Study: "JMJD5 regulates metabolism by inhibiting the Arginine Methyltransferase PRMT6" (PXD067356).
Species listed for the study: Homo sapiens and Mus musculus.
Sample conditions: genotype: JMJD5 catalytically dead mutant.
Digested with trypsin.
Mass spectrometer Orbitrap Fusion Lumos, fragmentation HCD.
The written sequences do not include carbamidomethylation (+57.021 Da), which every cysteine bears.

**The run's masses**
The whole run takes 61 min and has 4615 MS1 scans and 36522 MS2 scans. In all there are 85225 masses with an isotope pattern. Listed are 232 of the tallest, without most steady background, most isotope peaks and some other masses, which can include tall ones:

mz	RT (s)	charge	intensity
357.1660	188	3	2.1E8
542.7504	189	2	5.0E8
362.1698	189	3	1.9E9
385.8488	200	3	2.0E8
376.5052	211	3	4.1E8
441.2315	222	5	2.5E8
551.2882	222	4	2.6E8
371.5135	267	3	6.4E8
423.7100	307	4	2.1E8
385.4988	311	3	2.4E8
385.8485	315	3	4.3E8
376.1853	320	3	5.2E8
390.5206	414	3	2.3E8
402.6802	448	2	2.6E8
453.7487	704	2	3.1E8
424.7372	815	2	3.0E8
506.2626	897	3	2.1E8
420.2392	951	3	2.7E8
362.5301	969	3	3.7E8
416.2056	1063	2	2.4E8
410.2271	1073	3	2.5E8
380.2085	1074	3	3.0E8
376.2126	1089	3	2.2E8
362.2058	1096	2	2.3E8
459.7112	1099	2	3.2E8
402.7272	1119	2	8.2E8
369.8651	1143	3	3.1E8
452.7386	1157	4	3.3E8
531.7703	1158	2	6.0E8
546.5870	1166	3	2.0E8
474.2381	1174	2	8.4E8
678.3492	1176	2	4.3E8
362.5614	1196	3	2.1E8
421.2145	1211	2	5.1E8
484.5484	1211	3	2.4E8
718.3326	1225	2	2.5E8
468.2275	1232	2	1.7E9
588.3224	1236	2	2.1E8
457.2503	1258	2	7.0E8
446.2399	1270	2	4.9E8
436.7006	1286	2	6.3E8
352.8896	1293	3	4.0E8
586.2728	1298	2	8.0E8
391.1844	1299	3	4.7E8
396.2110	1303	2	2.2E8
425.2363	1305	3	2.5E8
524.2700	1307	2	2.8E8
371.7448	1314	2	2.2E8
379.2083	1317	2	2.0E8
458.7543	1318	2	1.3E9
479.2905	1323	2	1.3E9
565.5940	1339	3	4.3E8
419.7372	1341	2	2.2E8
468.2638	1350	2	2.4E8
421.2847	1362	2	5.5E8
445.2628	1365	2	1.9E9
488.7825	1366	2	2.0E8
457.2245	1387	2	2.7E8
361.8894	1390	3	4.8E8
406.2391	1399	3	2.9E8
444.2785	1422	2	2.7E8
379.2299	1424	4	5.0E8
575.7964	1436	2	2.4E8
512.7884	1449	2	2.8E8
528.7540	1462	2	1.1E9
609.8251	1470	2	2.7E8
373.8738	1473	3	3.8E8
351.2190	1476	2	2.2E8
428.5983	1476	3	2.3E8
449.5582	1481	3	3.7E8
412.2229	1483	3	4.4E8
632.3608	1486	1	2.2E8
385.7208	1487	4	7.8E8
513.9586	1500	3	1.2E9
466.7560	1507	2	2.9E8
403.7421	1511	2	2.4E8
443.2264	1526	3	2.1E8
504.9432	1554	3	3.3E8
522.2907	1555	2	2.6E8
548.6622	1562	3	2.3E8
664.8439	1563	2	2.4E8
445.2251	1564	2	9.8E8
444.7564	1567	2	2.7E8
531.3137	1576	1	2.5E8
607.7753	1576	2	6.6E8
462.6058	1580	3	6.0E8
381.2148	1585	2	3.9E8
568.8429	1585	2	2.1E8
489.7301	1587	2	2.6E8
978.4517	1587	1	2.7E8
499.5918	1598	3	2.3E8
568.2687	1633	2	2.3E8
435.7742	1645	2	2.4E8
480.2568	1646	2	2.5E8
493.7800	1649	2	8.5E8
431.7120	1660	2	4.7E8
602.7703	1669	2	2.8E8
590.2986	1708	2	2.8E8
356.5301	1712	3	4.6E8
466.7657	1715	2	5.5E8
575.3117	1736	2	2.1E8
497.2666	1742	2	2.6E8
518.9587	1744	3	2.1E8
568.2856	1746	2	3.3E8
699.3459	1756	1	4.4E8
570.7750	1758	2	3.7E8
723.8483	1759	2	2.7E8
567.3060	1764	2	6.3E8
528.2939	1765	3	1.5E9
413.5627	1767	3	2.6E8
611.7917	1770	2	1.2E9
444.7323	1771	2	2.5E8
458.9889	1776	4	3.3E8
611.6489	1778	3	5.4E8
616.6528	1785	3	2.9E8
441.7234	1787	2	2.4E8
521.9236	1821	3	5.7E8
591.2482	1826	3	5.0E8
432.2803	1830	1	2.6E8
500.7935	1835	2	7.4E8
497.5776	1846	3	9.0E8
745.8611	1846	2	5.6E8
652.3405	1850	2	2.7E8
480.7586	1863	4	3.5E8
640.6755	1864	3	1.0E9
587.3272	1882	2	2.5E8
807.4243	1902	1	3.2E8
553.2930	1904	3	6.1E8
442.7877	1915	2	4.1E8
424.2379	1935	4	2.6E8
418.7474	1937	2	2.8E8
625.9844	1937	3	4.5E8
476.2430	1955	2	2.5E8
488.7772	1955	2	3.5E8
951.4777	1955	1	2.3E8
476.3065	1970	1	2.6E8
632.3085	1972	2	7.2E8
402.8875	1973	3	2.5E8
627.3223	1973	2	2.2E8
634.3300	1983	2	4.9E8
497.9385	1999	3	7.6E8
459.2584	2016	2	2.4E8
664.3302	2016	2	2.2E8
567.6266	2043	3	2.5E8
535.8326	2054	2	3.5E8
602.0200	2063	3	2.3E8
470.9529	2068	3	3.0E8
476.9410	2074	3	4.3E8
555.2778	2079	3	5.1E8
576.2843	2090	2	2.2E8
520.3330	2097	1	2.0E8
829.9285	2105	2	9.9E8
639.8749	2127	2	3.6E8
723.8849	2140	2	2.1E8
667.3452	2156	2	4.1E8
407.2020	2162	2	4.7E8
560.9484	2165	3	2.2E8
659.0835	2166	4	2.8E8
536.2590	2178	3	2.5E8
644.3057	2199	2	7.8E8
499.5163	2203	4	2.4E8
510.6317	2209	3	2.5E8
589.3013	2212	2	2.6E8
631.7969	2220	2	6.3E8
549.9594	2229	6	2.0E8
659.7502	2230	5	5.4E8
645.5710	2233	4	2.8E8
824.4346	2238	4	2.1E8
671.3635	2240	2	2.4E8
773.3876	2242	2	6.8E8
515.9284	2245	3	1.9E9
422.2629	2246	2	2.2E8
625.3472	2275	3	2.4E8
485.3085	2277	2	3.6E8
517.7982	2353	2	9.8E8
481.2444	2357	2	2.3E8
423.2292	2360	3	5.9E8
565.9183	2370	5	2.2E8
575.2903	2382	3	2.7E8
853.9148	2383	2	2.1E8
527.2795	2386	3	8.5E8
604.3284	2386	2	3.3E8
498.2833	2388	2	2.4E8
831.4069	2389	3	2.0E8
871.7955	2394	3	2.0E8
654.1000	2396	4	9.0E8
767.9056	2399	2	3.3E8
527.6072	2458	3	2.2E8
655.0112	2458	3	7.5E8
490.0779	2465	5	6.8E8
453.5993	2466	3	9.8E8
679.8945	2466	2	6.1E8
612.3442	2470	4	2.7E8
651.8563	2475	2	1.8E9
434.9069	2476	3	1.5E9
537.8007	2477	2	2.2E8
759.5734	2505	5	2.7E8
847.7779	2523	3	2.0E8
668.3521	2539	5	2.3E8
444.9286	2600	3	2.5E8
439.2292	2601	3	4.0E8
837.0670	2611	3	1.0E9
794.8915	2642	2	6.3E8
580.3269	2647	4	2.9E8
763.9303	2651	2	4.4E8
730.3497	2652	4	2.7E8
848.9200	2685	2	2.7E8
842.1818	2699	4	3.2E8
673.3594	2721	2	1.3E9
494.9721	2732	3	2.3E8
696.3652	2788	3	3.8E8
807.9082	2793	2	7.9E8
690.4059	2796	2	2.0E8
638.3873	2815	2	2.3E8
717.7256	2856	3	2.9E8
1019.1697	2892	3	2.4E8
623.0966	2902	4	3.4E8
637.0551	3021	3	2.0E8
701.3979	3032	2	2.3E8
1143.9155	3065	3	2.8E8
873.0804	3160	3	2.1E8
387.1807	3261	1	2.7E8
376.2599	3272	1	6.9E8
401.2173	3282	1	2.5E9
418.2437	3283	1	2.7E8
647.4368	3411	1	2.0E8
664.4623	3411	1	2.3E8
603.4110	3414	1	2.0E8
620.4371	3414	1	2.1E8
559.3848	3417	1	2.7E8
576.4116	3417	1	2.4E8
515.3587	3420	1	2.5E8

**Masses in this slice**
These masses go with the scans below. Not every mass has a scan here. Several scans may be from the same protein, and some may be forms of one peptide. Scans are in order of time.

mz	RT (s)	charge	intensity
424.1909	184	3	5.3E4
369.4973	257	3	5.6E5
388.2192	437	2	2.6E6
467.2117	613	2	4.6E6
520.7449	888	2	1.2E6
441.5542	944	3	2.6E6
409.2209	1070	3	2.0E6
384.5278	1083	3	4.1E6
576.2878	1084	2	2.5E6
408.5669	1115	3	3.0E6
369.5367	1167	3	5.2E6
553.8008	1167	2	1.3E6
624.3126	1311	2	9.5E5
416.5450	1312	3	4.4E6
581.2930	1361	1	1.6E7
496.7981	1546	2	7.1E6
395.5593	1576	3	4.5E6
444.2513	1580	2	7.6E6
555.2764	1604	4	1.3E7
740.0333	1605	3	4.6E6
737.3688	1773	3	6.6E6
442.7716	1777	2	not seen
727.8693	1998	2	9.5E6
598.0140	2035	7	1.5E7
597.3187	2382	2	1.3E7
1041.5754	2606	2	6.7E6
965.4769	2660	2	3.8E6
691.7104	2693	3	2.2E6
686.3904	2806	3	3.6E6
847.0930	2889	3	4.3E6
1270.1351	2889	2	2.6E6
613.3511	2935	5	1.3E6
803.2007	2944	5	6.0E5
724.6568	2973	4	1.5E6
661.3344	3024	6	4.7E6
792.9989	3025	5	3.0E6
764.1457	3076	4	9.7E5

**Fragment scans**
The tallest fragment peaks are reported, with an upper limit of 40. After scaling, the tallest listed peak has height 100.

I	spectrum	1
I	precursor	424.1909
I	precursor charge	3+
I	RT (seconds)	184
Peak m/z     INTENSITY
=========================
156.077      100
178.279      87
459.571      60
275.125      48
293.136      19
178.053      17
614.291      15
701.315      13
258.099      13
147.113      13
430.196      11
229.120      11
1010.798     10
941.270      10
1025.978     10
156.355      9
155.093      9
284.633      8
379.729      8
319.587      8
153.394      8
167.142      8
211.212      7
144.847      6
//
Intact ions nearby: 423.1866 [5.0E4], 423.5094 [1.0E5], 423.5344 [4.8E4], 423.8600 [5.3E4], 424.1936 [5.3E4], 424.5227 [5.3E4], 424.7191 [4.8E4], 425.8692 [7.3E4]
Match: no confident match

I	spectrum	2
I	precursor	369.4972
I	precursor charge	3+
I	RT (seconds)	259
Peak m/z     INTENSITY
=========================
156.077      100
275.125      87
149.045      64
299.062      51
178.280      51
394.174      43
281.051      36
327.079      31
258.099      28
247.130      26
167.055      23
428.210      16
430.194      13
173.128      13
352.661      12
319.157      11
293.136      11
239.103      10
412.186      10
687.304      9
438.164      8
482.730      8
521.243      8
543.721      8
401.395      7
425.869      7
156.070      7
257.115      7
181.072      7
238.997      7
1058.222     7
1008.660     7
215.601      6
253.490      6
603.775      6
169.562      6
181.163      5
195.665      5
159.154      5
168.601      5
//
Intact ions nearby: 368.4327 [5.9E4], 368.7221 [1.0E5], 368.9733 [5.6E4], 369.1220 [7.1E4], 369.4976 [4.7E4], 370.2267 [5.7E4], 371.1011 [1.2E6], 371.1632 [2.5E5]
Match: not identified

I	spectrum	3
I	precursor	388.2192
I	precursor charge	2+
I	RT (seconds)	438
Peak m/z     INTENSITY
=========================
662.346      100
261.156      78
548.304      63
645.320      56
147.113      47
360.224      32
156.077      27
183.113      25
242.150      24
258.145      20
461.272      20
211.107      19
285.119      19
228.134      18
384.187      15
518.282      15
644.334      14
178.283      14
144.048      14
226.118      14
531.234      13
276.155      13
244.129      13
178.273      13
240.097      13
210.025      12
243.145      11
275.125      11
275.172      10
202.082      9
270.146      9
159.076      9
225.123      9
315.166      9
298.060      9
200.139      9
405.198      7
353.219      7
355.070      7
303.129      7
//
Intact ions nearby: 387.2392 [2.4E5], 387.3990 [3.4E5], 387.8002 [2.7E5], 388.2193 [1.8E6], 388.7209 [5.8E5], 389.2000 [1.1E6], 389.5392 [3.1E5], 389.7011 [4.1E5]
Match: INSTVNK
ID confidence: near certain
Explained peaks: [(147.113, "y_1"), (261.156, "y_2"), (360.224, "y_3"), (461.272, "y_4"), (548.304, "y_5"), (662.346, "y_6"), (228.134, "b_2"), (315.166, "b_3"), (243.145, "y_2-H2O"), (244.129, "y_2-NH3"), (644.334, "y_6-H2O"), (645.320, "y_6-NH3"), (211.107, "b_2-NH3"), (200.139, "a_2"), (202.082, "int(NS)"), (285.119, "int(NST-H2O)"), (303.129, "int(NST)")]

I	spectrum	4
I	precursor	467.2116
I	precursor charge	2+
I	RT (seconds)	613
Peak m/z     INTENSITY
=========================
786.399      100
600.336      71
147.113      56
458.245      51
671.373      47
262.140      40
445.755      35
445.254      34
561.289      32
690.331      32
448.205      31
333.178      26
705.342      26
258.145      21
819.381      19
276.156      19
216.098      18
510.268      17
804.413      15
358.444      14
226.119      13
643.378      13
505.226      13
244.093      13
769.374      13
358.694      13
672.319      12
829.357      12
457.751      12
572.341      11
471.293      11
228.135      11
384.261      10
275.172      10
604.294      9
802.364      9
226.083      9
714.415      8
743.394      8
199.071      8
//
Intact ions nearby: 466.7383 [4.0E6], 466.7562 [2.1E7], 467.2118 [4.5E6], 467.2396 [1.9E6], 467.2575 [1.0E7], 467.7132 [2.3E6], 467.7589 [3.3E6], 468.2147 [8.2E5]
Match: NEELGDEK
ID confidence: near certain
Explained peaks: [(147.113, "y_1"), (276.156, "y_2"), (448.205, "y_4"), (561.289, "y_5"), (690.331, "y_6"), (819.381, "y_7"), (244.093, "b_2"), (258.145, "y_2-H2O"), (672.319, "y_6-H2O"), (226.083, "b_2-H2O"), (216.098, "a_2")]

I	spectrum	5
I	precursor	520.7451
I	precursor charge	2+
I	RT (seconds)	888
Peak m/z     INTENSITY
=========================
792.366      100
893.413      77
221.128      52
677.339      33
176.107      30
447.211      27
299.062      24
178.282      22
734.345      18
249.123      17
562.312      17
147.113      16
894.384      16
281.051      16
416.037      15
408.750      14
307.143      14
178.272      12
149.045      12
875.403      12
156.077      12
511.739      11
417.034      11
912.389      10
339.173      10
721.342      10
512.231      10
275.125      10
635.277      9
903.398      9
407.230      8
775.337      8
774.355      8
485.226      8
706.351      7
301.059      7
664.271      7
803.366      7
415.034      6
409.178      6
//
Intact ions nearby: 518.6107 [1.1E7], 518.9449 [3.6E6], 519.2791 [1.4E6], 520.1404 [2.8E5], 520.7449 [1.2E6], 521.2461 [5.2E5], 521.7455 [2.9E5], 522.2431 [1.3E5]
Match: FTDDRVCK
ID confidence: near certain
Explained peaks: [(147.113, "y_1"), (307.143, "y_2"), (562.312, "y_4"), (677.339, "y_5"), (339.173, "y_5 2+"), (792.366, "y_6"), (893.413, "y_7"), (447.211, "y_7 2+"), (249.123, "b_2"), (635.277, "b_5"), (734.345, "b_6"), (894.384, "b_7"), (774.355, "y_6-H2O"), (775.337, "y_6-NH3"), (875.403, "y_7-H2O"), (221.128, "a_2"), (706.351, "a_6"), (511.739, "p-H2O 2+"), (512.231, "p-NH3 2+")]

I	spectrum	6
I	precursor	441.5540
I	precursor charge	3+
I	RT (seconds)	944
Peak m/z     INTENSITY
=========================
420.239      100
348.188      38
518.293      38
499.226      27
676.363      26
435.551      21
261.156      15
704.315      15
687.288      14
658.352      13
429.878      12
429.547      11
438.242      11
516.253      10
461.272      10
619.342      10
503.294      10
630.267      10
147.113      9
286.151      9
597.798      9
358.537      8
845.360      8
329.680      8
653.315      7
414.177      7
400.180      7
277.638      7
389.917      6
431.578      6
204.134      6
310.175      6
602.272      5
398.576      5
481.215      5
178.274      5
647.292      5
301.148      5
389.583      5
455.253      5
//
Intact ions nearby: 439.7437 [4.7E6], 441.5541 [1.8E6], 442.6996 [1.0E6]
Match: QGRSSMGTGLSGGK
ID confidence: near certain
Explained peaks: [(147.113, "y_1"), (204.134, "y_2"), (261.156, "y_3"), (348.188, "y_4"), (461.272, "y_5"), (518.293, "y_6"), (619.342, "y_7"), (310.175, "y_7 2+"), (676.363, "y_8"), (597.798, "y_13 2+"), (516.253, "b_5"), (647.292, "b_6"), (704.315, "b_7"), (658.352, "y_8-H2O"), (329.680, "y_8-H2O 2+"), (499.226, "b_5-NH3"), (630.267, "b_6-NH3"), (687.288, "b_7-NH3"), (845.360, "b_9-NH3"), (435.551, "p-H2O 3+")]

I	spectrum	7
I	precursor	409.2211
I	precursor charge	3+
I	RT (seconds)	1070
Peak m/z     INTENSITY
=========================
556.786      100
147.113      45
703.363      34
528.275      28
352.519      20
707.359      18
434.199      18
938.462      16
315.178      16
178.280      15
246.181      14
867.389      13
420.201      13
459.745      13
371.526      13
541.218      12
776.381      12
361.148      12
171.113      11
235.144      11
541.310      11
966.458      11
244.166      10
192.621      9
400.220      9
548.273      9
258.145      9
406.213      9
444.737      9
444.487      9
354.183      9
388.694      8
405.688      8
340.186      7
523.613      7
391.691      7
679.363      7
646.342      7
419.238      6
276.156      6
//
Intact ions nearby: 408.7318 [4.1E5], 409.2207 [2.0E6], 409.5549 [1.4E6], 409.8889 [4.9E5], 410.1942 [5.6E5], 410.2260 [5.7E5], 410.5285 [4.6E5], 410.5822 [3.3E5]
Match: LGHRENLCVK
ID confidence: near certain
Explained peaks: [(147.113, "y_1"), (246.181, "y_2"), (406.213, "y_3"), (459.745, "y_7 2+"), (528.275, "y_8 2+"), (352.519, "y_8 3+"), (556.786, "y_9 2+"), (371.526, "y_9 3+"), (171.113, "b_2"), (707.359, "b_6"), (354.183, "b_6 2+"), (548.273, "y_9-NH3 2+"), (679.363, "a_6")]

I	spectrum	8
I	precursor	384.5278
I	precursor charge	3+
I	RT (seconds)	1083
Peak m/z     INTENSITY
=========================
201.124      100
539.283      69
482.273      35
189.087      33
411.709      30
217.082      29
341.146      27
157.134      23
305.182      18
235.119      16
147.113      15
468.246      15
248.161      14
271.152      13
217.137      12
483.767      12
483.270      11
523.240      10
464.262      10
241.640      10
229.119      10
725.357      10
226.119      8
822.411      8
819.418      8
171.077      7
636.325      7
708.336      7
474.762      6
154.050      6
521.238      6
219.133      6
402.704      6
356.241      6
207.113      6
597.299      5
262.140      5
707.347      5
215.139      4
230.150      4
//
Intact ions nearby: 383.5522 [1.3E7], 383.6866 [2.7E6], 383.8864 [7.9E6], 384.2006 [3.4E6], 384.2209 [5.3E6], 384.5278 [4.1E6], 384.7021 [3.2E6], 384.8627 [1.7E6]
Match: SELPQDPHTK
ID confidence: near certain
Explained peaks: [(147.113, "y_1"), (248.161, "y_2"), (482.273, "y_4"), (241.640, "y_4 2+"), (597.299, "y_5"), (725.357, "y_6"), (822.411, "y_7"), (411.709, "y_7 2+"), (217.082, "b_2"), (230.150, "y_2-H2O"), (464.262, "y_4-H2O"), (707.347, "y_6-H2O"), (708.336, "y_6-NH3"), (402.704, "y_7-H2O 2+"), (189.087, "a_2"), (341.146, "int(PQD)"), (468.246, "int(ELPQ)")]

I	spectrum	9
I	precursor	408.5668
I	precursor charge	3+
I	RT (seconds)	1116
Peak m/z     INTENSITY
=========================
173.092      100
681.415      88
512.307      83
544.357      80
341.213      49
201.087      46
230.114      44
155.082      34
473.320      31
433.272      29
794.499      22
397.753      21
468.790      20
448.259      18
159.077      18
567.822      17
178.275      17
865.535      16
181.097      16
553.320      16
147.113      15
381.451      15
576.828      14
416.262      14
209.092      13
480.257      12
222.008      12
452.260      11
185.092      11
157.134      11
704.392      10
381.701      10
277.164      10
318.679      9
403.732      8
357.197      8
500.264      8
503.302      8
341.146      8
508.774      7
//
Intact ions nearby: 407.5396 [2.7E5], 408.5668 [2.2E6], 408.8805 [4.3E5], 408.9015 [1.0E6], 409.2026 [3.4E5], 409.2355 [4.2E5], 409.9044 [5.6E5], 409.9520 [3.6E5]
Match: AESAALHAGLRK
ID confidence: near certain
Explained peaks: [(147.113, "y_1"), (473.320, "y_4"), (544.357, "y_5"), (681.415, "y_6"), (341.213, "y_6 2+"), (794.499, "y_7"), (397.753, "y_7 2+"), (865.535, "y_8"), (433.272, "y_8 2+"), (468.790, "y_9 2+"), (512.307, "y_10 2+"), (576.828, "y_11 2+"), (201.087, "b_2"), (503.302, "y_10-H2O 2+"), (567.822, "y_11-H2O 2+"), (341.146, "b_4-H2O"), (173.092, "a_2"), (159.077, "int(SA)"), (230.114, "int(SAA)")]

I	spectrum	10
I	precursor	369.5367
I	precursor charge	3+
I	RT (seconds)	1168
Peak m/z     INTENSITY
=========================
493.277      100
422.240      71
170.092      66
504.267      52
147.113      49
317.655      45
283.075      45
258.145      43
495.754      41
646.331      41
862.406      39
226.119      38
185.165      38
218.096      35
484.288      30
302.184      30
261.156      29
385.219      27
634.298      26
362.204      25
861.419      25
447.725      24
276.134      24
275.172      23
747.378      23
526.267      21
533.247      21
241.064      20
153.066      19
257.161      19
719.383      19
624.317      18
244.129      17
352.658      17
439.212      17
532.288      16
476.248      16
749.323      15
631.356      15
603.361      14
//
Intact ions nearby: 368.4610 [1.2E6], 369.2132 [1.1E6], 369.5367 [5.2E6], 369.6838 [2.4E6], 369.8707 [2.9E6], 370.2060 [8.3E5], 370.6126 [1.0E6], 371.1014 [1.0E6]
Match: VIRDFNTNK
ID confidence: near certain
Explained peaks: [(147.113, "y_1"), (261.156, "y_2"), (362.204, "y_3"), (476.248, "y_4"), (447.725, "y_7 2+"), (504.267, "y_8 2+"), (484.288, "b_4"), (631.356, "b_5"), (244.129, "y_2-NH3"), (439.212, "y_7-NH3 2+"), (495.754, "y_8-NH3 2+"), (185.165, "a_2"), (603.361, "a_5"), (385.219, "int(IRD)"), (532.288, "int(IRDF)"), (533.247, "int(RDFN)")]

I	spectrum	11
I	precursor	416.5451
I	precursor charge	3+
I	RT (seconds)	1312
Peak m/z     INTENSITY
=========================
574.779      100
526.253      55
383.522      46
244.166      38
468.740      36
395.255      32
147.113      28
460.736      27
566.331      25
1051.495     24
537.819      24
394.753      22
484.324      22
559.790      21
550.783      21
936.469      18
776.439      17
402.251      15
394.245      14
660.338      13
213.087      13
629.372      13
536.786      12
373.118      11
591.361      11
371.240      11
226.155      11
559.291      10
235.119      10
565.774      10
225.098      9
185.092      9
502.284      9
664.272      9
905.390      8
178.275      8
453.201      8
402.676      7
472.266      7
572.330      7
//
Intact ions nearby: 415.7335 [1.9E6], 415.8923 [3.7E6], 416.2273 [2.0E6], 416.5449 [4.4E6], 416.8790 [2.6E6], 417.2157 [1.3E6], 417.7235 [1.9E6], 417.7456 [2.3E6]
Match: VPDCFQRTPK
ID confidence: near certain
Explained peaks: [(147.113, "y_1"), (244.166, "y_2"), (629.372, "y_5"), (776.439, "y_6"), (936.469, "y_7"), (468.740, "y_7 2+"), (1051.495, "y_8"), (526.253, "y_8 2+"), (574.779, "y_9 2+"), (383.522, "y_9 3+"), (226.155, "y_2-H2O"), (565.774, "y_9-H2O 2+"), (185.092, "int(PD-CO)"), (213.087, "int(PD)"), (373.118, "int(PDC)")]

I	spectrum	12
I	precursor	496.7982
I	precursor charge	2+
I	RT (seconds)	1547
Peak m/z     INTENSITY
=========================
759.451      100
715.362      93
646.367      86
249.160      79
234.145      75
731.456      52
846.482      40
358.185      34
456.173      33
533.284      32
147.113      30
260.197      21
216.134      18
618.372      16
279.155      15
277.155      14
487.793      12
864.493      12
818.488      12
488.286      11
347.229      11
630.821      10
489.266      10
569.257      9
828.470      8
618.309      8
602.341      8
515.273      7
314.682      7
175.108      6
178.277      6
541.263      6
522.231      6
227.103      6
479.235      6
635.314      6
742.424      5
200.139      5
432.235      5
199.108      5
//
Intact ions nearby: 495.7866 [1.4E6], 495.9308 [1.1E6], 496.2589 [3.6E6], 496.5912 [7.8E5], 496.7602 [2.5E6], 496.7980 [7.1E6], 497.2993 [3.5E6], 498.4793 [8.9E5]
Match: RFQTLISK
ID confidence: near certain
Explained peaks: [(147.113, "y_1"), (234.145, "y_2"), (347.229, "y_3"), (432.235, "b_3"), (533.284, "b_4"), (646.367, "b_5"), (759.451, "b_6"), (846.482, "b_7"), (216.134, "y_2-H2O"), (515.273, "b_4-H2O"), (314.682, "b_5-H2O 2+"), (742.424, "b_6-NH3"), (828.470, "b_7-H2O"), (618.372, "a_5"), (731.456, "a_6"), (818.488, "a_7"), (487.793, "p-H2O 2+"), (488.286, "p-NH3 2+")]

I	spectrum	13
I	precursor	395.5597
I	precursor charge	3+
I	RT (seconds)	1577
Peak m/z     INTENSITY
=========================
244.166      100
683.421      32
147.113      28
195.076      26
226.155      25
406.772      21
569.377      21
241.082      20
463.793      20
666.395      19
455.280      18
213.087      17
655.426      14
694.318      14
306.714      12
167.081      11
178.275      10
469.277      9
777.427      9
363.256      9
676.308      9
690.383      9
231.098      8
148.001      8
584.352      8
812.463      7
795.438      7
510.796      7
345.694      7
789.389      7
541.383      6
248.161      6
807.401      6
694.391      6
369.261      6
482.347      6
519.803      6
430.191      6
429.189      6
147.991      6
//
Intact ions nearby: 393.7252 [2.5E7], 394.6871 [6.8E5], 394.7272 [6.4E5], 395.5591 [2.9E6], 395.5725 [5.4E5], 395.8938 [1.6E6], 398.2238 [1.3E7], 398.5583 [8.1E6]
Match: EENSLRIVPK
ID confidence: near certain
Explained peaks: [(147.113, "y_1"), (244.166, "y_2"), (306.714, "y_5 2+"), (363.256, "y_6 2+"), (406.772, "y_7 2+"), (463.793, "y_8 2+"), (226.155, "y_2-H2O"), (455.280, "y_8-NH3 2+"), (519.803, "y_9-NH3 2+"), (241.082, "b_2-H2O"), (231.098, "a_2"), (369.261, "int(RIV)"), (482.347, "int(LRIV)")]

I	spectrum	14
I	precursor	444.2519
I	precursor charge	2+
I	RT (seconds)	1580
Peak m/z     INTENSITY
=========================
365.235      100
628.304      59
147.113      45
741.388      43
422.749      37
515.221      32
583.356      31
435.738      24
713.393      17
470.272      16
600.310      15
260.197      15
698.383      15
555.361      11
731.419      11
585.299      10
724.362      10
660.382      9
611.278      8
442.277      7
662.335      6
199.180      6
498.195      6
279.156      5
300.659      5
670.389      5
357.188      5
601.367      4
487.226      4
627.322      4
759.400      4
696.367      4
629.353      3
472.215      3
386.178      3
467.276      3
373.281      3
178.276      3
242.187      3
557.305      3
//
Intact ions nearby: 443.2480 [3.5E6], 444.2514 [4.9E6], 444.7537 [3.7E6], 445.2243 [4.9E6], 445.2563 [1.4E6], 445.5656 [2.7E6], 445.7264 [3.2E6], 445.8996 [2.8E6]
Match: (carb)-DAREILK
ID confidence: very likely
Explained peaks: [(147.113, "y_1"), (260.197, "y_2"), (373.281, "y_3"), (365.235, "y_6 2+"), (386.178, "b_3"), (515.221, "b_4"), (628.304, "b_5"), (741.388, "b_6"), (242.187, "y_2-H2O"), (498.195, "b_4-NH3"), (611.278, "b_5-NH3"), (724.362, "b_6-NH3"), (487.226, "a_4"), (600.310, "a_5"), (713.393, "a_6"), (435.738, "p-NH3 2+"), (357.188, "int(ARE)"), (470.272, "int(AREI)")]

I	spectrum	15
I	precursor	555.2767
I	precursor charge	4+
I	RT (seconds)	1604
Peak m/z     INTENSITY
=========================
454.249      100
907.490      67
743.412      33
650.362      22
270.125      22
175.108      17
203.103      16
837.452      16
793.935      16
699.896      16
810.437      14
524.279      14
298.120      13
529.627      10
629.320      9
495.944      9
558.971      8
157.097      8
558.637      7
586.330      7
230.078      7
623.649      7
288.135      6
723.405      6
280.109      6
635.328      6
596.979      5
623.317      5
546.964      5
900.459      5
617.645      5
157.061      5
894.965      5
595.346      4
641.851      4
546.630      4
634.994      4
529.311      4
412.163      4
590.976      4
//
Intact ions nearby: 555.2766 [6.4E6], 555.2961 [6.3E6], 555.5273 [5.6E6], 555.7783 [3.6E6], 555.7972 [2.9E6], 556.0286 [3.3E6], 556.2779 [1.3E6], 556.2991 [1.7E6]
Match: EWNDSTSVQNPTRLREASK
ID confidence: near certain
Explained peaks: [(529.311, "y_9 2+"), (586.330, "y_10 2+"), (650.362, "y_11 2+"), (699.896, "y_12 2+"), (743.412, "y_13 2+"), (495.944, "y_13 3+"), (793.935, "y_14 2+"), (529.627, "y_14 3+"), (837.452, "y_15 2+"), (558.637, "y_15 3+"), (894.965, "y_16 2+"), (596.979, "y_16 3+"), (634.994, "y_17 3+"), (641.851, "y_11-NH3 2+"), (298.120, "b_2-H2O"), (412.163, "b_3-H2O"), (288.135, "a_2"), (558.971, "y_15 3+ M+1"), (635.328, "y_17 3+ M+1")]
Further peaks fit a co-eluting peptide: TTPSQFSTLK (2+, m/z 555.30): b_2 203.103, y_5 595.346, y_6 723.405, y_7 810.437, y_8 907.490

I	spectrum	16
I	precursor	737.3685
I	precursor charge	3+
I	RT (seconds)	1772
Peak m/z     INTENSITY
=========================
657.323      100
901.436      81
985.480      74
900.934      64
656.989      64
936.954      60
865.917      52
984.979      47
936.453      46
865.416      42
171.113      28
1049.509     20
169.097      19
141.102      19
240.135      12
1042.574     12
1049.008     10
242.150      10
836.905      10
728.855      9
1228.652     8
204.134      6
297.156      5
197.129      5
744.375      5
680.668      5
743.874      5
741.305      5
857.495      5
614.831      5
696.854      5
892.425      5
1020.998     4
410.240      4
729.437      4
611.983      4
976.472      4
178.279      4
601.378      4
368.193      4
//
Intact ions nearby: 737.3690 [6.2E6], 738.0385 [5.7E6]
Match: LGAPAAGGEEEWGQQQRQLGK
ID confidence: near certain
Explained peaks: [(204.134, "y_2"), (601.378, "y_5"), (729.437, "y_6"), (857.495, "y_7"), (1042.574, "y_9"), (1228.652, "y_10"), (614.831, "y_10 2+"), (743.874, "y_12 2+"), (836.905, "y_14 2+"), (865.416, "y_15 2+"), (900.934, "y_16 2+"), (936.453, "y_17 2+"), (984.979, "y_18 2+"), (656.989, "y_18 3+"), (680.668, "y_19 3+"), (1049.008, "y_20 2+"), (171.113, "b_2"), (242.150, "b_3"), (410.240, "b_5"), (892.425, "y_16-NH3 2+"), (976.472, "y_18-NH3 2+"), (240.135, "int(APA)"), (297.156, "int(GAPA)"), (657.323, "y_18 3+ M+1"), (744.375, "y_12 2+ M+1"), (865.917, "y_15 2+ M+1"), (901.436, "y_16 2+ M+1"), (936.954, "y_17 2+ M+1"), (985.480, "y_18 2+ M+1"), (1049.509, "y_20 2+ M+1")]

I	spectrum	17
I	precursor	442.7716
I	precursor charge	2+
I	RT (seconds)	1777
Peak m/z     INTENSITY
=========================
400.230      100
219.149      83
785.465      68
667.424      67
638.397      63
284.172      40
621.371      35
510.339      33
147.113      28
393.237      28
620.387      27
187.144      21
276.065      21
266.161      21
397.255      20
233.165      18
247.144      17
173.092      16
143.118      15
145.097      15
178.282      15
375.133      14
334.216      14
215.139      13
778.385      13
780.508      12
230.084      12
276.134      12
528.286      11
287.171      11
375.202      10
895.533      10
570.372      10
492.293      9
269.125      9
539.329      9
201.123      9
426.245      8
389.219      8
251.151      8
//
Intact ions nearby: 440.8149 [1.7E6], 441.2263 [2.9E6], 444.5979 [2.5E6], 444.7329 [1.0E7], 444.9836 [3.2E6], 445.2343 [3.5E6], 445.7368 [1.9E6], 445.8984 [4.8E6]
Match: VFQLLHK
ID confidence: near certain
Explained peaks: [(147.113, "y_1"), (284.172, "y_2"), (397.255, "y_3"), (510.339, "y_4"), (638.397, "y_5"), (785.465, "y_6"), (393.237, "y_6 2+"), (247.144, "b_2"), (375.202, "b_3"), (266.161, "y_2-H2O"), (621.371, "y_5-NH3"), (219.149, "a_2"), (251.151, "int(LH)"), (276.134, "int(FQ)"), (389.219, "int(FQL)"), (492.293, "int(QLLH)")]

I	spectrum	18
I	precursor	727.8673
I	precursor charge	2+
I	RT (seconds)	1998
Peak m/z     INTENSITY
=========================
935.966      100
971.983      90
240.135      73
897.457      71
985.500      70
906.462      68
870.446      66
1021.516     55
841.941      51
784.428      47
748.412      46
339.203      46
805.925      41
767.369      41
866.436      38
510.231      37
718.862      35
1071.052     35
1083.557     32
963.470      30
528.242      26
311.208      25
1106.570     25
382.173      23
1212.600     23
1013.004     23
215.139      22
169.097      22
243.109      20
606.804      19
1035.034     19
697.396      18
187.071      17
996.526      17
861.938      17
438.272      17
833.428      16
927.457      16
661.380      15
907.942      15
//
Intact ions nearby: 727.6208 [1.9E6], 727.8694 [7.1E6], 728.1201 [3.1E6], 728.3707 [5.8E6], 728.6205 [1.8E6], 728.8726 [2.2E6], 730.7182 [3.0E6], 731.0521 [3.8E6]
Match: ELESVSSFRSWK
ID confidence: very likely
Explained peaks: [(897.457, "y_7"), (996.526, "y_8"), (1083.557, "y_9"), (1212.600, "y_10"), (606.804, "y_10 2+"), (215.139, "a_2"), (718.862, "p-H2O 2+")]

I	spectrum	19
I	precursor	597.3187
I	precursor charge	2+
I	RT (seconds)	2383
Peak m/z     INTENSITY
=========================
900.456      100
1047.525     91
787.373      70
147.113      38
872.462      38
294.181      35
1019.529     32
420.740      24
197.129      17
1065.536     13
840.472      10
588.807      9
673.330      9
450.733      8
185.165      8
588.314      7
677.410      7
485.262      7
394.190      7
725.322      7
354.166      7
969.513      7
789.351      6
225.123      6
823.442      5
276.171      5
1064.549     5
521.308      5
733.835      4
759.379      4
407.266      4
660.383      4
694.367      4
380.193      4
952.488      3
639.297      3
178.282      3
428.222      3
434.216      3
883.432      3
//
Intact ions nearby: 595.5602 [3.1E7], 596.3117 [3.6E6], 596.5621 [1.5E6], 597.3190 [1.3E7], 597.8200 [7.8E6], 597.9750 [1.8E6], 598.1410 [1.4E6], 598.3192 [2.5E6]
Match: (pyro)-QIEYRNLFK
ID confidence: near certain
Explained peaks: [(147.113, "y_1"), (294.181, "y_2"), (407.266, "y_3"), (521.308, "y_4"), (677.410, "y_5"), (840.472, "y_6"), (420.740, "y_6 2+"), (969.513, "y_7"), (485.262, "y_7 2+"), (225.123, "b_2"), (354.166, "b_3"), (673.330, "b_5"), (787.373, "b_6"), (394.190, "b_6 2+"), (900.456, "b_7"), (450.733, "b_7 2+"), (1047.525, "b_8"), (276.171, "y_2-H2O"), (660.383, "y_5-NH3"), (823.442, "y_6-NH3"), (952.488, "y_7-NH3"), (883.432, "b_7-NH3"), (197.129, "a_2"), (759.379, "a_6"), (872.462, "a_7"), (1019.529, "a_8"), (588.314, "p-H2O 2+"), (588.807, "p-NH3 2+"), (434.216, "int(YRN)")]

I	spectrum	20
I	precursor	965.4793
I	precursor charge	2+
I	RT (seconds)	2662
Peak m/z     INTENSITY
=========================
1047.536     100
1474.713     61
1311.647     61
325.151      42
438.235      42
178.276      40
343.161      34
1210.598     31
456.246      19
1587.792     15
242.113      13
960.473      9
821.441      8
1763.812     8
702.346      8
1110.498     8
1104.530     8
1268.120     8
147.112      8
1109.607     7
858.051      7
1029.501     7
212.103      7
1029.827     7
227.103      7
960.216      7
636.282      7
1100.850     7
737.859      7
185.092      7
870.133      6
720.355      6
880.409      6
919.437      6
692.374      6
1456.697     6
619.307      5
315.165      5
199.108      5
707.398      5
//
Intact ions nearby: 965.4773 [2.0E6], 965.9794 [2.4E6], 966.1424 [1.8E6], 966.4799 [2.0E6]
Match: (ac)-AAGTLYTYPENWRAFK
ID confidence: near certain
Explained peaks: [(147.112, "y_1"), (707.398, "y_5"), (821.441, "y_6"), (1047.536, "y_8"), (1210.598, "y_9"), (1311.647, "y_10"), (1474.713, "y_11"), (737.859, "y_11 2+"), (1587.792, "y_12"), (185.092, "b_2"), (242.113, "b_3"), (343.161, "b_4"), (456.246, "b_5"), (619.307, "b_6"), (720.355, "b_7"), (1456.697, "y_11-H2O"), (325.151, "b_4-H2O"), (438.235, "b_5-H2O"), (702.346, "b_7-H2O"), (315.165, "a_4"), (199.108, "int(PE-CO)"), (227.103, "int(PE)")]

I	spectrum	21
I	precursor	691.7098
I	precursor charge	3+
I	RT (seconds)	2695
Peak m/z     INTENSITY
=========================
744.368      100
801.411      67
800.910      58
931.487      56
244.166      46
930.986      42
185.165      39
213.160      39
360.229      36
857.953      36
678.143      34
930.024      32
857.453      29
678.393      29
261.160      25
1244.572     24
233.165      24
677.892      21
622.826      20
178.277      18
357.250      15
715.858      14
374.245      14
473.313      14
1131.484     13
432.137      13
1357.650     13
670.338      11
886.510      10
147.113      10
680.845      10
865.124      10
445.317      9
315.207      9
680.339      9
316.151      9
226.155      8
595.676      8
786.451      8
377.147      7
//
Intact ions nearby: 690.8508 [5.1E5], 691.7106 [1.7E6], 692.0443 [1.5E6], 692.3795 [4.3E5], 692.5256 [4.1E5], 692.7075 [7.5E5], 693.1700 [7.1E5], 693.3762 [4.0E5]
Match: VLFLLGADGGCITRQDLPK
ID confidence: near certain
Explained peaks: [(147.113, "y_1"), (244.166, "y_2"), (357.250, "y_3"), (622.826, "y_11 2+"), (680.339, "y_12 2+"), (715.858, "y_13 2+"), (744.368, "y_14 2+"), (800.910, "y_15 2+"), (857.453, "y_16 2+"), (930.986, "y_17 2+"), (213.160, "b_2"), (360.229, "b_3"), (473.313, "b_4"), (886.510, "b_9"), (226.155, "y_2-H2O"), (185.165, "a_2"), (445.317, "a_4"), (233.165, "int(LF-CO)"), (261.160, "int(LF)"), (374.245, "int(LFL)"), (680.845, "y_12 2+ M+1"), (801.411, "y_15 2+ M+1"), (857.953, "y_16 2+ M+1"), (931.487, "y_17 2+ M+1")]

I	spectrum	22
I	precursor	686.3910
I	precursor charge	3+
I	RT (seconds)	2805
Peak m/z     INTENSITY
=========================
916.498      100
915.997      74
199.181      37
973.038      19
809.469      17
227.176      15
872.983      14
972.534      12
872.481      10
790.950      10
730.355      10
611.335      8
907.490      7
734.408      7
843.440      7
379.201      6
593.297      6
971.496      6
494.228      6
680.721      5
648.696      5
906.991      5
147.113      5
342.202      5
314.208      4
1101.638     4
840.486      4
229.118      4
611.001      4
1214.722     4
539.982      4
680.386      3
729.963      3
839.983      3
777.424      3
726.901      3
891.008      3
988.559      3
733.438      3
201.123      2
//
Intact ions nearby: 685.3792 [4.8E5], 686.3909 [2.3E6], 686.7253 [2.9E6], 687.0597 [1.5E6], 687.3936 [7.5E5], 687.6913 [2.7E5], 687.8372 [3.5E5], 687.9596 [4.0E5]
Match: LLSYIQRLVQIHVDTMK
ID confidence: near certain
Explained peaks: [(147.113, "y_1"), (379.201, "y_3"), (494.228, "y_4"), (593.297, "y_5"), (730.355, "y_6"), (843.440, "y_7"), (971.496, "y_8"), (734.408, "y_12 2+"), (790.950, "y_13 2+"), (872.481, "y_14 2+"), (915.997, "y_15 2+"), (611.001, "y_15 3+"), (972.534, "y_16 2+"), (648.696, "y_16 3+"), (227.176, "b_2"), (314.208, "b_3"), (1214.722, "b_10"), (839.983, "b_14 2+"), (906.991, "y_15-H2O 2+"), (907.490, "y_15-NH3 2+"), (199.181, "a_2"), (680.386, "p-H2O 3+"), (680.721, "p-NH3 3+"), (201.123, "int(LS)"), (840.486, "b_14 2+ M+1"), (872.983, "y_14 2+ M+1"), (916.498, "y_15 2+ M+1"), (973.038, "y_16 2+ M+1")]

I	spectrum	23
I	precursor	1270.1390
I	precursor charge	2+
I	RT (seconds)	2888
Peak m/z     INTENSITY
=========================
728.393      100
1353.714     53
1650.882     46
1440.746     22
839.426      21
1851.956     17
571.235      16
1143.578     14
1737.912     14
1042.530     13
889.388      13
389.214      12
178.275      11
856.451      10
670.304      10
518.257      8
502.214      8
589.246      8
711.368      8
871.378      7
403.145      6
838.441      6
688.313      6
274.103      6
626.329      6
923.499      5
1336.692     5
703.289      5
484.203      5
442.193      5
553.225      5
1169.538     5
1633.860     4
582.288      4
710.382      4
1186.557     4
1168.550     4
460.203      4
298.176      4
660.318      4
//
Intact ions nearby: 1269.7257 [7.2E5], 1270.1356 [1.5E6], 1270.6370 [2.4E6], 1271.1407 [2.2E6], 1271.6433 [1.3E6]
Match: SVSADEVNSPLSPLTWQPLENQK
ID confidence: near certain
Explained peaks: [(389.214, "y_3"), (518.257, "y_4"), (728.393, "y_6"), (856.451, "y_7"), (1042.530, "y_8"), (1143.578, "y_9"), (1353.714, "y_11"), (1440.746, "y_12"), (1650.882, "y_14"), (1737.912, "y_15"), (1851.956, "y_16"), (460.203, "b_5"), (589.246, "b_6"), (688.313, "b_7"), (889.388, "b_9"), (1186.557, "b_12"), (710.382, "y_6-H2O"), (711.368, "y_6-NH3"), (838.441, "y_7-H2O"), (839.426, "y_7-NH3"), (1336.692, "y_11-NH3"), (1633.860, "y_14-NH3"), (442.193, "b_5-H2O"), (571.235, "b_6-H2O"), (670.304, "b_7-H2O"), (871.378, "b_9-H2O"), (1168.550, "b_12-H2O"), (1169.538, "b_12-NH3"), (660.318, "a_7"), (274.103, "int(SAD)"), (298.176, "int(SPL)"), (403.145, "int(SADE)"), (582.288, "int(PLENQ)"), (626.329, "int(PLTWQ)")]

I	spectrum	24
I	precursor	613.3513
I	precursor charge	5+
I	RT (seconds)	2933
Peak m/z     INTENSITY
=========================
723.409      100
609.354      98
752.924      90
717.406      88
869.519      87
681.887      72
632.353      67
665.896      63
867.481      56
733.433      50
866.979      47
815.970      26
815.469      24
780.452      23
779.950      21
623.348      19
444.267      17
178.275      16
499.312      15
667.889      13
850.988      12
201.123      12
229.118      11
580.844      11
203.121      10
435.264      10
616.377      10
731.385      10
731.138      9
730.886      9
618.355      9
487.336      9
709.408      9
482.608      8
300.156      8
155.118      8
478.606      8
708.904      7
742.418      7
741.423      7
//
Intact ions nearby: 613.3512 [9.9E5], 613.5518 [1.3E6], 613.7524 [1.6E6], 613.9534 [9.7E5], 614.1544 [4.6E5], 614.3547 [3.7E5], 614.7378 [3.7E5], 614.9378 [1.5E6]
Match: VMNILHRIASQVAALDLGYKPGVEAIRK
ID confidence: very likely
Explained peaks: [(487.336, "y_4"), (616.377, "y_5"), (869.519, "y_8"), (435.264, "y_8 2+"), (499.312, "y_9 2+"), (580.844, "y_10 2+"), (609.354, "y_11 2+"), (665.896, "y_12 2+"), (444.267, "y_12 3+"), (723.409, "y_13 2+"), (482.608, "y_13 3+"), (779.950, "y_14 2+"), (815.469, "y_15 2+"), (850.988, "y_16 2+"), (632.353, "b_11 2+"), (681.887, "b_12 2+"), (717.406, "b_13 2+"), (478.606, "b_13 3+"), (752.924, "b_14 2+"), (866.979, "b_16 2+"), (623.348, "b_11-H2O 2+"), (203.121, "a_2"), (201.123, "int(LD-CO)"), (229.118, "int(LD)"), (300.156, "int(ALD)"), (780.452, "y_14 2+ M+1"), (815.970, "y_15 2+ M+1"), (867.481, "b_16 2+ M+1")]

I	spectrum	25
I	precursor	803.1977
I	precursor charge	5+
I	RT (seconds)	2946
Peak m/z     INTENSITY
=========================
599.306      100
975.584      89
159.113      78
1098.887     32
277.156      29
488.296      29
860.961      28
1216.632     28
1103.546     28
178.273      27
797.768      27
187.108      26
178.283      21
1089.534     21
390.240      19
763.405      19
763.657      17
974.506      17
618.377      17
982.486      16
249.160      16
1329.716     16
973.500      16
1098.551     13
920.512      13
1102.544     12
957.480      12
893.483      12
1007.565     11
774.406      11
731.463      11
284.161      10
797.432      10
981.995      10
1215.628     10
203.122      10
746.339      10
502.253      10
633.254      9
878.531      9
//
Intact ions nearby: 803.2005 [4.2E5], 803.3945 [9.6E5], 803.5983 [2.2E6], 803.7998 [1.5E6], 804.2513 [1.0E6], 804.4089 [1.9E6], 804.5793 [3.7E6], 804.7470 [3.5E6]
Match: SVTSLCAPEYENIRHYEEIPEYENLPFIMAIRK
ID confidence: toss-up
Explained peaks: [(618.377, "y_5"), (731.463, "y_6"), (878.531, "y_7"), (975.584, "y_8"), (488.296, "y_8 2+"), (860.961, "y_14 2+"), (1098.551, "y_26 3+"), (187.108, "b_2"), (159.113, "a_2"), (633.254, "int(PEYEN)"), (746.339, "int(PEYENI)"), (1098.887, "y_26 3+ M+1")]

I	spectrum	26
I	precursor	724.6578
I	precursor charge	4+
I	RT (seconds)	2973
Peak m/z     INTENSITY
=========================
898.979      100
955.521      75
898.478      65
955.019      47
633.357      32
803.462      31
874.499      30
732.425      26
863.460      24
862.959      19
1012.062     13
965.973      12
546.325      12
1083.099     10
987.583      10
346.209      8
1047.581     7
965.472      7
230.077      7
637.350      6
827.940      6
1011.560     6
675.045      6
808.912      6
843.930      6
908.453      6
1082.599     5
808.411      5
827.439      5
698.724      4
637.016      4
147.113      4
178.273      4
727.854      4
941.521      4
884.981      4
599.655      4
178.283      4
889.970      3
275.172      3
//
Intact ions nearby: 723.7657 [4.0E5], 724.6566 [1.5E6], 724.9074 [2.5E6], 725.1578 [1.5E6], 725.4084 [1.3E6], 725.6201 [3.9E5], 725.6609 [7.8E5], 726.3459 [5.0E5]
Match: KPMVVLGSSALQRNDGAAILAAVSSIAQK
ID confidence: very likely
Explained peaks: [(147.113, "y_1"), (275.172, "y_2"), (346.209, "y_3"), (546.325, "y_5"), (633.357, "y_6"), (732.425, "y_7"), (803.462, "y_8"), (874.499, "y_9"), (987.583, "y_10"), (827.439, "b_16 2+"), (862.959, "b_17 2+"), (898.478, "b_18 2+"), (955.019, "b_19 2+"), (637.016, "b_19 3+"), (1011.560, "b_20 2+"), (1082.599, "b_22 2+"), (889.970, "b_18-NH3 2+"), (230.077, "int(ND)"), (637.350, "b_19 3+ M+1"), (827.940, "b_16 2+ M+1"), (863.460, "b_17 2+ M+1"), (898.979, "b_18 2+ M+1"), (955.521, "b_19 2+ M+1"), (1012.062, "b_20 2+ M+1"), (1083.099, "b_22 2+ M+1")]

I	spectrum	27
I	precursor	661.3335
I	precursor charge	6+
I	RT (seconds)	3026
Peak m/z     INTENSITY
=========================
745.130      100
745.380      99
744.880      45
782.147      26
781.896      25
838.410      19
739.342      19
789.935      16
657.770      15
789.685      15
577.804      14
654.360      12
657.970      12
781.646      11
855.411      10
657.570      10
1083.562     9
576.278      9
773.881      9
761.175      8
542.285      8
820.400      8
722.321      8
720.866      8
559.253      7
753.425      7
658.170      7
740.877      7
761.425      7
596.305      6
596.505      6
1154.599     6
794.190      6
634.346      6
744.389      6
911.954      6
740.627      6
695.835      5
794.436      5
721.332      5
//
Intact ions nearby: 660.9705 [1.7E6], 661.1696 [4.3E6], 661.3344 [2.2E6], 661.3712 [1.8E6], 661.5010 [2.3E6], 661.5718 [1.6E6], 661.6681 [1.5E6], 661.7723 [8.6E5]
Match: QLGGGYYVFPGASHNRFEHSLGVGYLAGCLVHALGEK isolated at M+2
ID confidence: very likely
Explained peaks: [(654.360, "y_6"), (753.425, "y_7"), (1083.562, "y_10"), (542.285, "y_10 2+"), (1154.599, "y_11"), (577.804, "y_11 2+"), (634.346, "y_12 2+"), (744.389, "y_14 2+"), (576.278, "b_6"), (739.342, "b_7"), (838.410, "b_8"), (559.253, "b_6-NH3"), (721.332, "b_7-H2O"), (722.321, "b_7-NH3"), (820.400, "b_8-H2O")]

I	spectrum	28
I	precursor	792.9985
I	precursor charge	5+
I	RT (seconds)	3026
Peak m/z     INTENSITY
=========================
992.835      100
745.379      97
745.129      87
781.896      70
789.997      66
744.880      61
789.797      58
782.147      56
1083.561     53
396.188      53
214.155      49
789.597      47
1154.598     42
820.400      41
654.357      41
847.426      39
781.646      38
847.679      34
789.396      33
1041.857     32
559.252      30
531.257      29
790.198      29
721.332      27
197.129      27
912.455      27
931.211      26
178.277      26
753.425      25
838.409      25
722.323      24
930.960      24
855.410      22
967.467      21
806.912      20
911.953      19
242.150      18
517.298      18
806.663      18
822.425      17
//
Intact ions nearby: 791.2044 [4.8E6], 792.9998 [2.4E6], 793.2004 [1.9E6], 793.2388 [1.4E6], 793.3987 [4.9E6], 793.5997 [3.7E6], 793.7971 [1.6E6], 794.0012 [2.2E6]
Match: QLGGGYYVFPGASHNRFEHSLGVGYLAGCLVHALGEK
ID confidence: very likely
Explained peaks: [(517.298, "y_5"), (654.357, "y_6"), (753.425, "y_7"), (1083.561, "y_10"), (1154.598, "y_11"), (822.425, "y_16 2+"), (992.835, "y_28 3+"), (1041.857, "y_29 3+"), (242.150, "b_2"), (838.409, "b_8"), (396.188, "b_5-NH3"), (559.252, "b_6-NH3"), (721.332, "b_7-H2O"), (820.400, "b_8-H2O"), (967.467, "b_9-H2O"), (214.155, "a_2"), (789.396, "p-H2O 5+"), (789.597, "p-NH3 5+"), (789.797, "p-NH3 5+ M+1"), (789.997, "p-NH3 5+ M+2"), (790.198, "p-NH3 5+ M+3")]

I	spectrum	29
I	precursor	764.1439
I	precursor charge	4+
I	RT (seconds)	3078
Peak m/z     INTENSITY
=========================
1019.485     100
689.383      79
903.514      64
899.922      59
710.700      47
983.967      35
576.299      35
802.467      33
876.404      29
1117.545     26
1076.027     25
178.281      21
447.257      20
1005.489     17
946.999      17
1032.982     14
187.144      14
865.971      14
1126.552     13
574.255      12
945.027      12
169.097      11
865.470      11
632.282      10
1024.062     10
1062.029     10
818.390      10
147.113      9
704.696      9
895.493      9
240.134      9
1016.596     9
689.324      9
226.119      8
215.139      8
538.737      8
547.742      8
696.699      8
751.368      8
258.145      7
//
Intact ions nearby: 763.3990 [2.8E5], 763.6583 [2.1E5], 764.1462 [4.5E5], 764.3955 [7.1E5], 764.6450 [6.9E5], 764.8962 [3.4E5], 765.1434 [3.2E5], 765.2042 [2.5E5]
Match: DARGMTPFMSAVSGRAYPAAITILETAQK
ID confidence: near certain
Explained peaks: [(147.113, "y_1"), (447.257, "y_4"), (576.299, "y_5"), (689.383, "y_6"), (802.467, "y_7"), (903.514, "y_8"), (1016.596, "y_9"), (895.493, "y_17 2+"), (945.027, "y_18 2+"), (1024.062, "y_20 2+"), (632.282, "b_6"), (876.404, "b_8"), (547.742, "b_10 2+"), (818.390, "b_16 2+"), (899.922, "b_17 2+"), (983.967, "b_19 2+"), (1019.485, "b_20 2+"), (1076.027, "b_21 2+"), (1126.552, "b_22 2+"), (751.368, "b_22 3+"), (258.145, "y_2-NH3"), (538.737, "b_10-H2O 2+"), (574.255, "b_11-H2O 2+"), (1117.545, "b_22-H2O 2+"), (169.097, "int(PA)"), (187.144, "int(IT-CO)"), (215.139, "int(IT)"), (240.134, "int(PAA)")]

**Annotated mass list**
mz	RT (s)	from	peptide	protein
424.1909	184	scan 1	unknown	-
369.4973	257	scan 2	unknown	-
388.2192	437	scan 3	INSTVNK	C16orf87 (or a close relative)
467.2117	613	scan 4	NEELGDEK	LRCH2
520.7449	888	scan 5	FTDDRVCK	LUC7L
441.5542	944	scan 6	QGRSSMGTGLSGGK	CRY1
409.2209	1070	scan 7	LGHRENLCVK	FGD6
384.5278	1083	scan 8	SELPQDPHTK	PPP2R5C
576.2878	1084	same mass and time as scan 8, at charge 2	SELPQDPHTK	PPP2R5C
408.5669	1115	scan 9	AESAALHAGLRK	TACC1
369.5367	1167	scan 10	VIRDFNTNK	ELAVL1 (or a close relative)
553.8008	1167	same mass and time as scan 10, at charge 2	VIRDFNTNK	ELAVL1 (or a close relative)
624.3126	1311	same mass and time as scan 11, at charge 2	VPDCFQRTPK	UBR5
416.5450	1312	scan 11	VPDCFQRTPK	UBR5
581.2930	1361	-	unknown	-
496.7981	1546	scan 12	RFQTLISK	CRY1
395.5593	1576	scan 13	EENSLRIVPK	FGD6
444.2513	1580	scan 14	(carb)-DAREILK	SAMHD1
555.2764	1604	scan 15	EWNDSTSVQNPTRLREASK	SAMHD1
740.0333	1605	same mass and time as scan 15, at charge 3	EWNDSTSVQNPTRLREASK	SAMHD1
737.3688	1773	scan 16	LGAPAAGGEEEWGQQQRQLGK	HEXIM1
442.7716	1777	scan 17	VFQLLHK	FGD6 (or a close relative)
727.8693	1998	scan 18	ELESVSSFRSWK	MTMR3
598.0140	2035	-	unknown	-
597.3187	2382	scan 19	(pyro)-QIEYRNLFK	SAMHD1
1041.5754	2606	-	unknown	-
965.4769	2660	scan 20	(ac)-AAGTLYTYPENWRAFK	EEF1G
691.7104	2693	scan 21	VLFLLGADGGCITRQDLPK	NDUFS1
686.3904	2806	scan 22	LLSYIQRLVQIHVDTMK	SAMHD1
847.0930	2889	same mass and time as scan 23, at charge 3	SVSADEVNSPLSPLTWQPLENQK	LRCH2
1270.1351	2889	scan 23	SVSADEVNSPLSPLTWQPLENQK	LRCH2
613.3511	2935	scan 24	VMNILHRIASQVAALDLGYKPGVEAIRK	NDUFS1
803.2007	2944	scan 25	SVTSLCAPEYENIRHYEEIPEYENLPFIMAIRK (uncertain)	FGD6, if the peptide is right
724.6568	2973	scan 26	KPMVVLGSSALQRNDGAAILAAVSSIAQK	NDUFS1
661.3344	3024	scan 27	QLGGGYYVFPGASHNRFEHSLGVGYLAGCLVHALGEK isolated at M+2	SAMHD1
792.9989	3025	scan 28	QLGGGYYVFPGASHNRFEHSLGVGYLAGCLVHALGEK	SAMHD1
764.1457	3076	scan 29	DARGMTPFMSAVSGRAYPAAITILETAQK	UBR5

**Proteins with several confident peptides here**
- Scans 4 and 23: 2 peptides of Leucine-rich repeat and calponin homology domain-containing protein 2 (LRCH2, Q5VUJ6). These scans cover residues 444-451 and 510-532 of its 765 residues.
- Scans 6 and 12: 2 peptides of Cryptochrome-1 (CRY1, Q16526). These scans cover residues 152-159 and 552-565 of its 586 residues.
- Scans 7, 13 and 17: 3 peptides of FYVE, RhoGEF and PH domain-containing protein 6 (FGD6, Q6ZV73). These scans cover residues 120-129, 488-497 and 1396-1402 of its 1430 residues. 1 of the peptides could also come from a close relative. Scan 25 may belong here too.
- Scans 11 and 29: 2 peptides of E3 ubiquitin-protein ligase UBR5 (UBR5, O95071). These scans cover residues 727-736 and 1110-1138 of its 2799 residues.
- Scans 14, 15, 19, 22, 27 and 28: 5 peptides of Deoxynucleoside triphosphate triphosphohydrolase SAMHD1 (SAMHD1, Q9Y3Z3). These scans cover residues 100-116, 149-185, 440-455 and 597-615 of its 626 residues.
- Scans 21, 24 and 26: 3 peptides of NADH-ubiquinone oxidoreductase 75 kDa subunit, mitochondrial (NDUFS1, P28331). These scans cover residues 471-499, 512-539 and 544-562 of its 727 residues.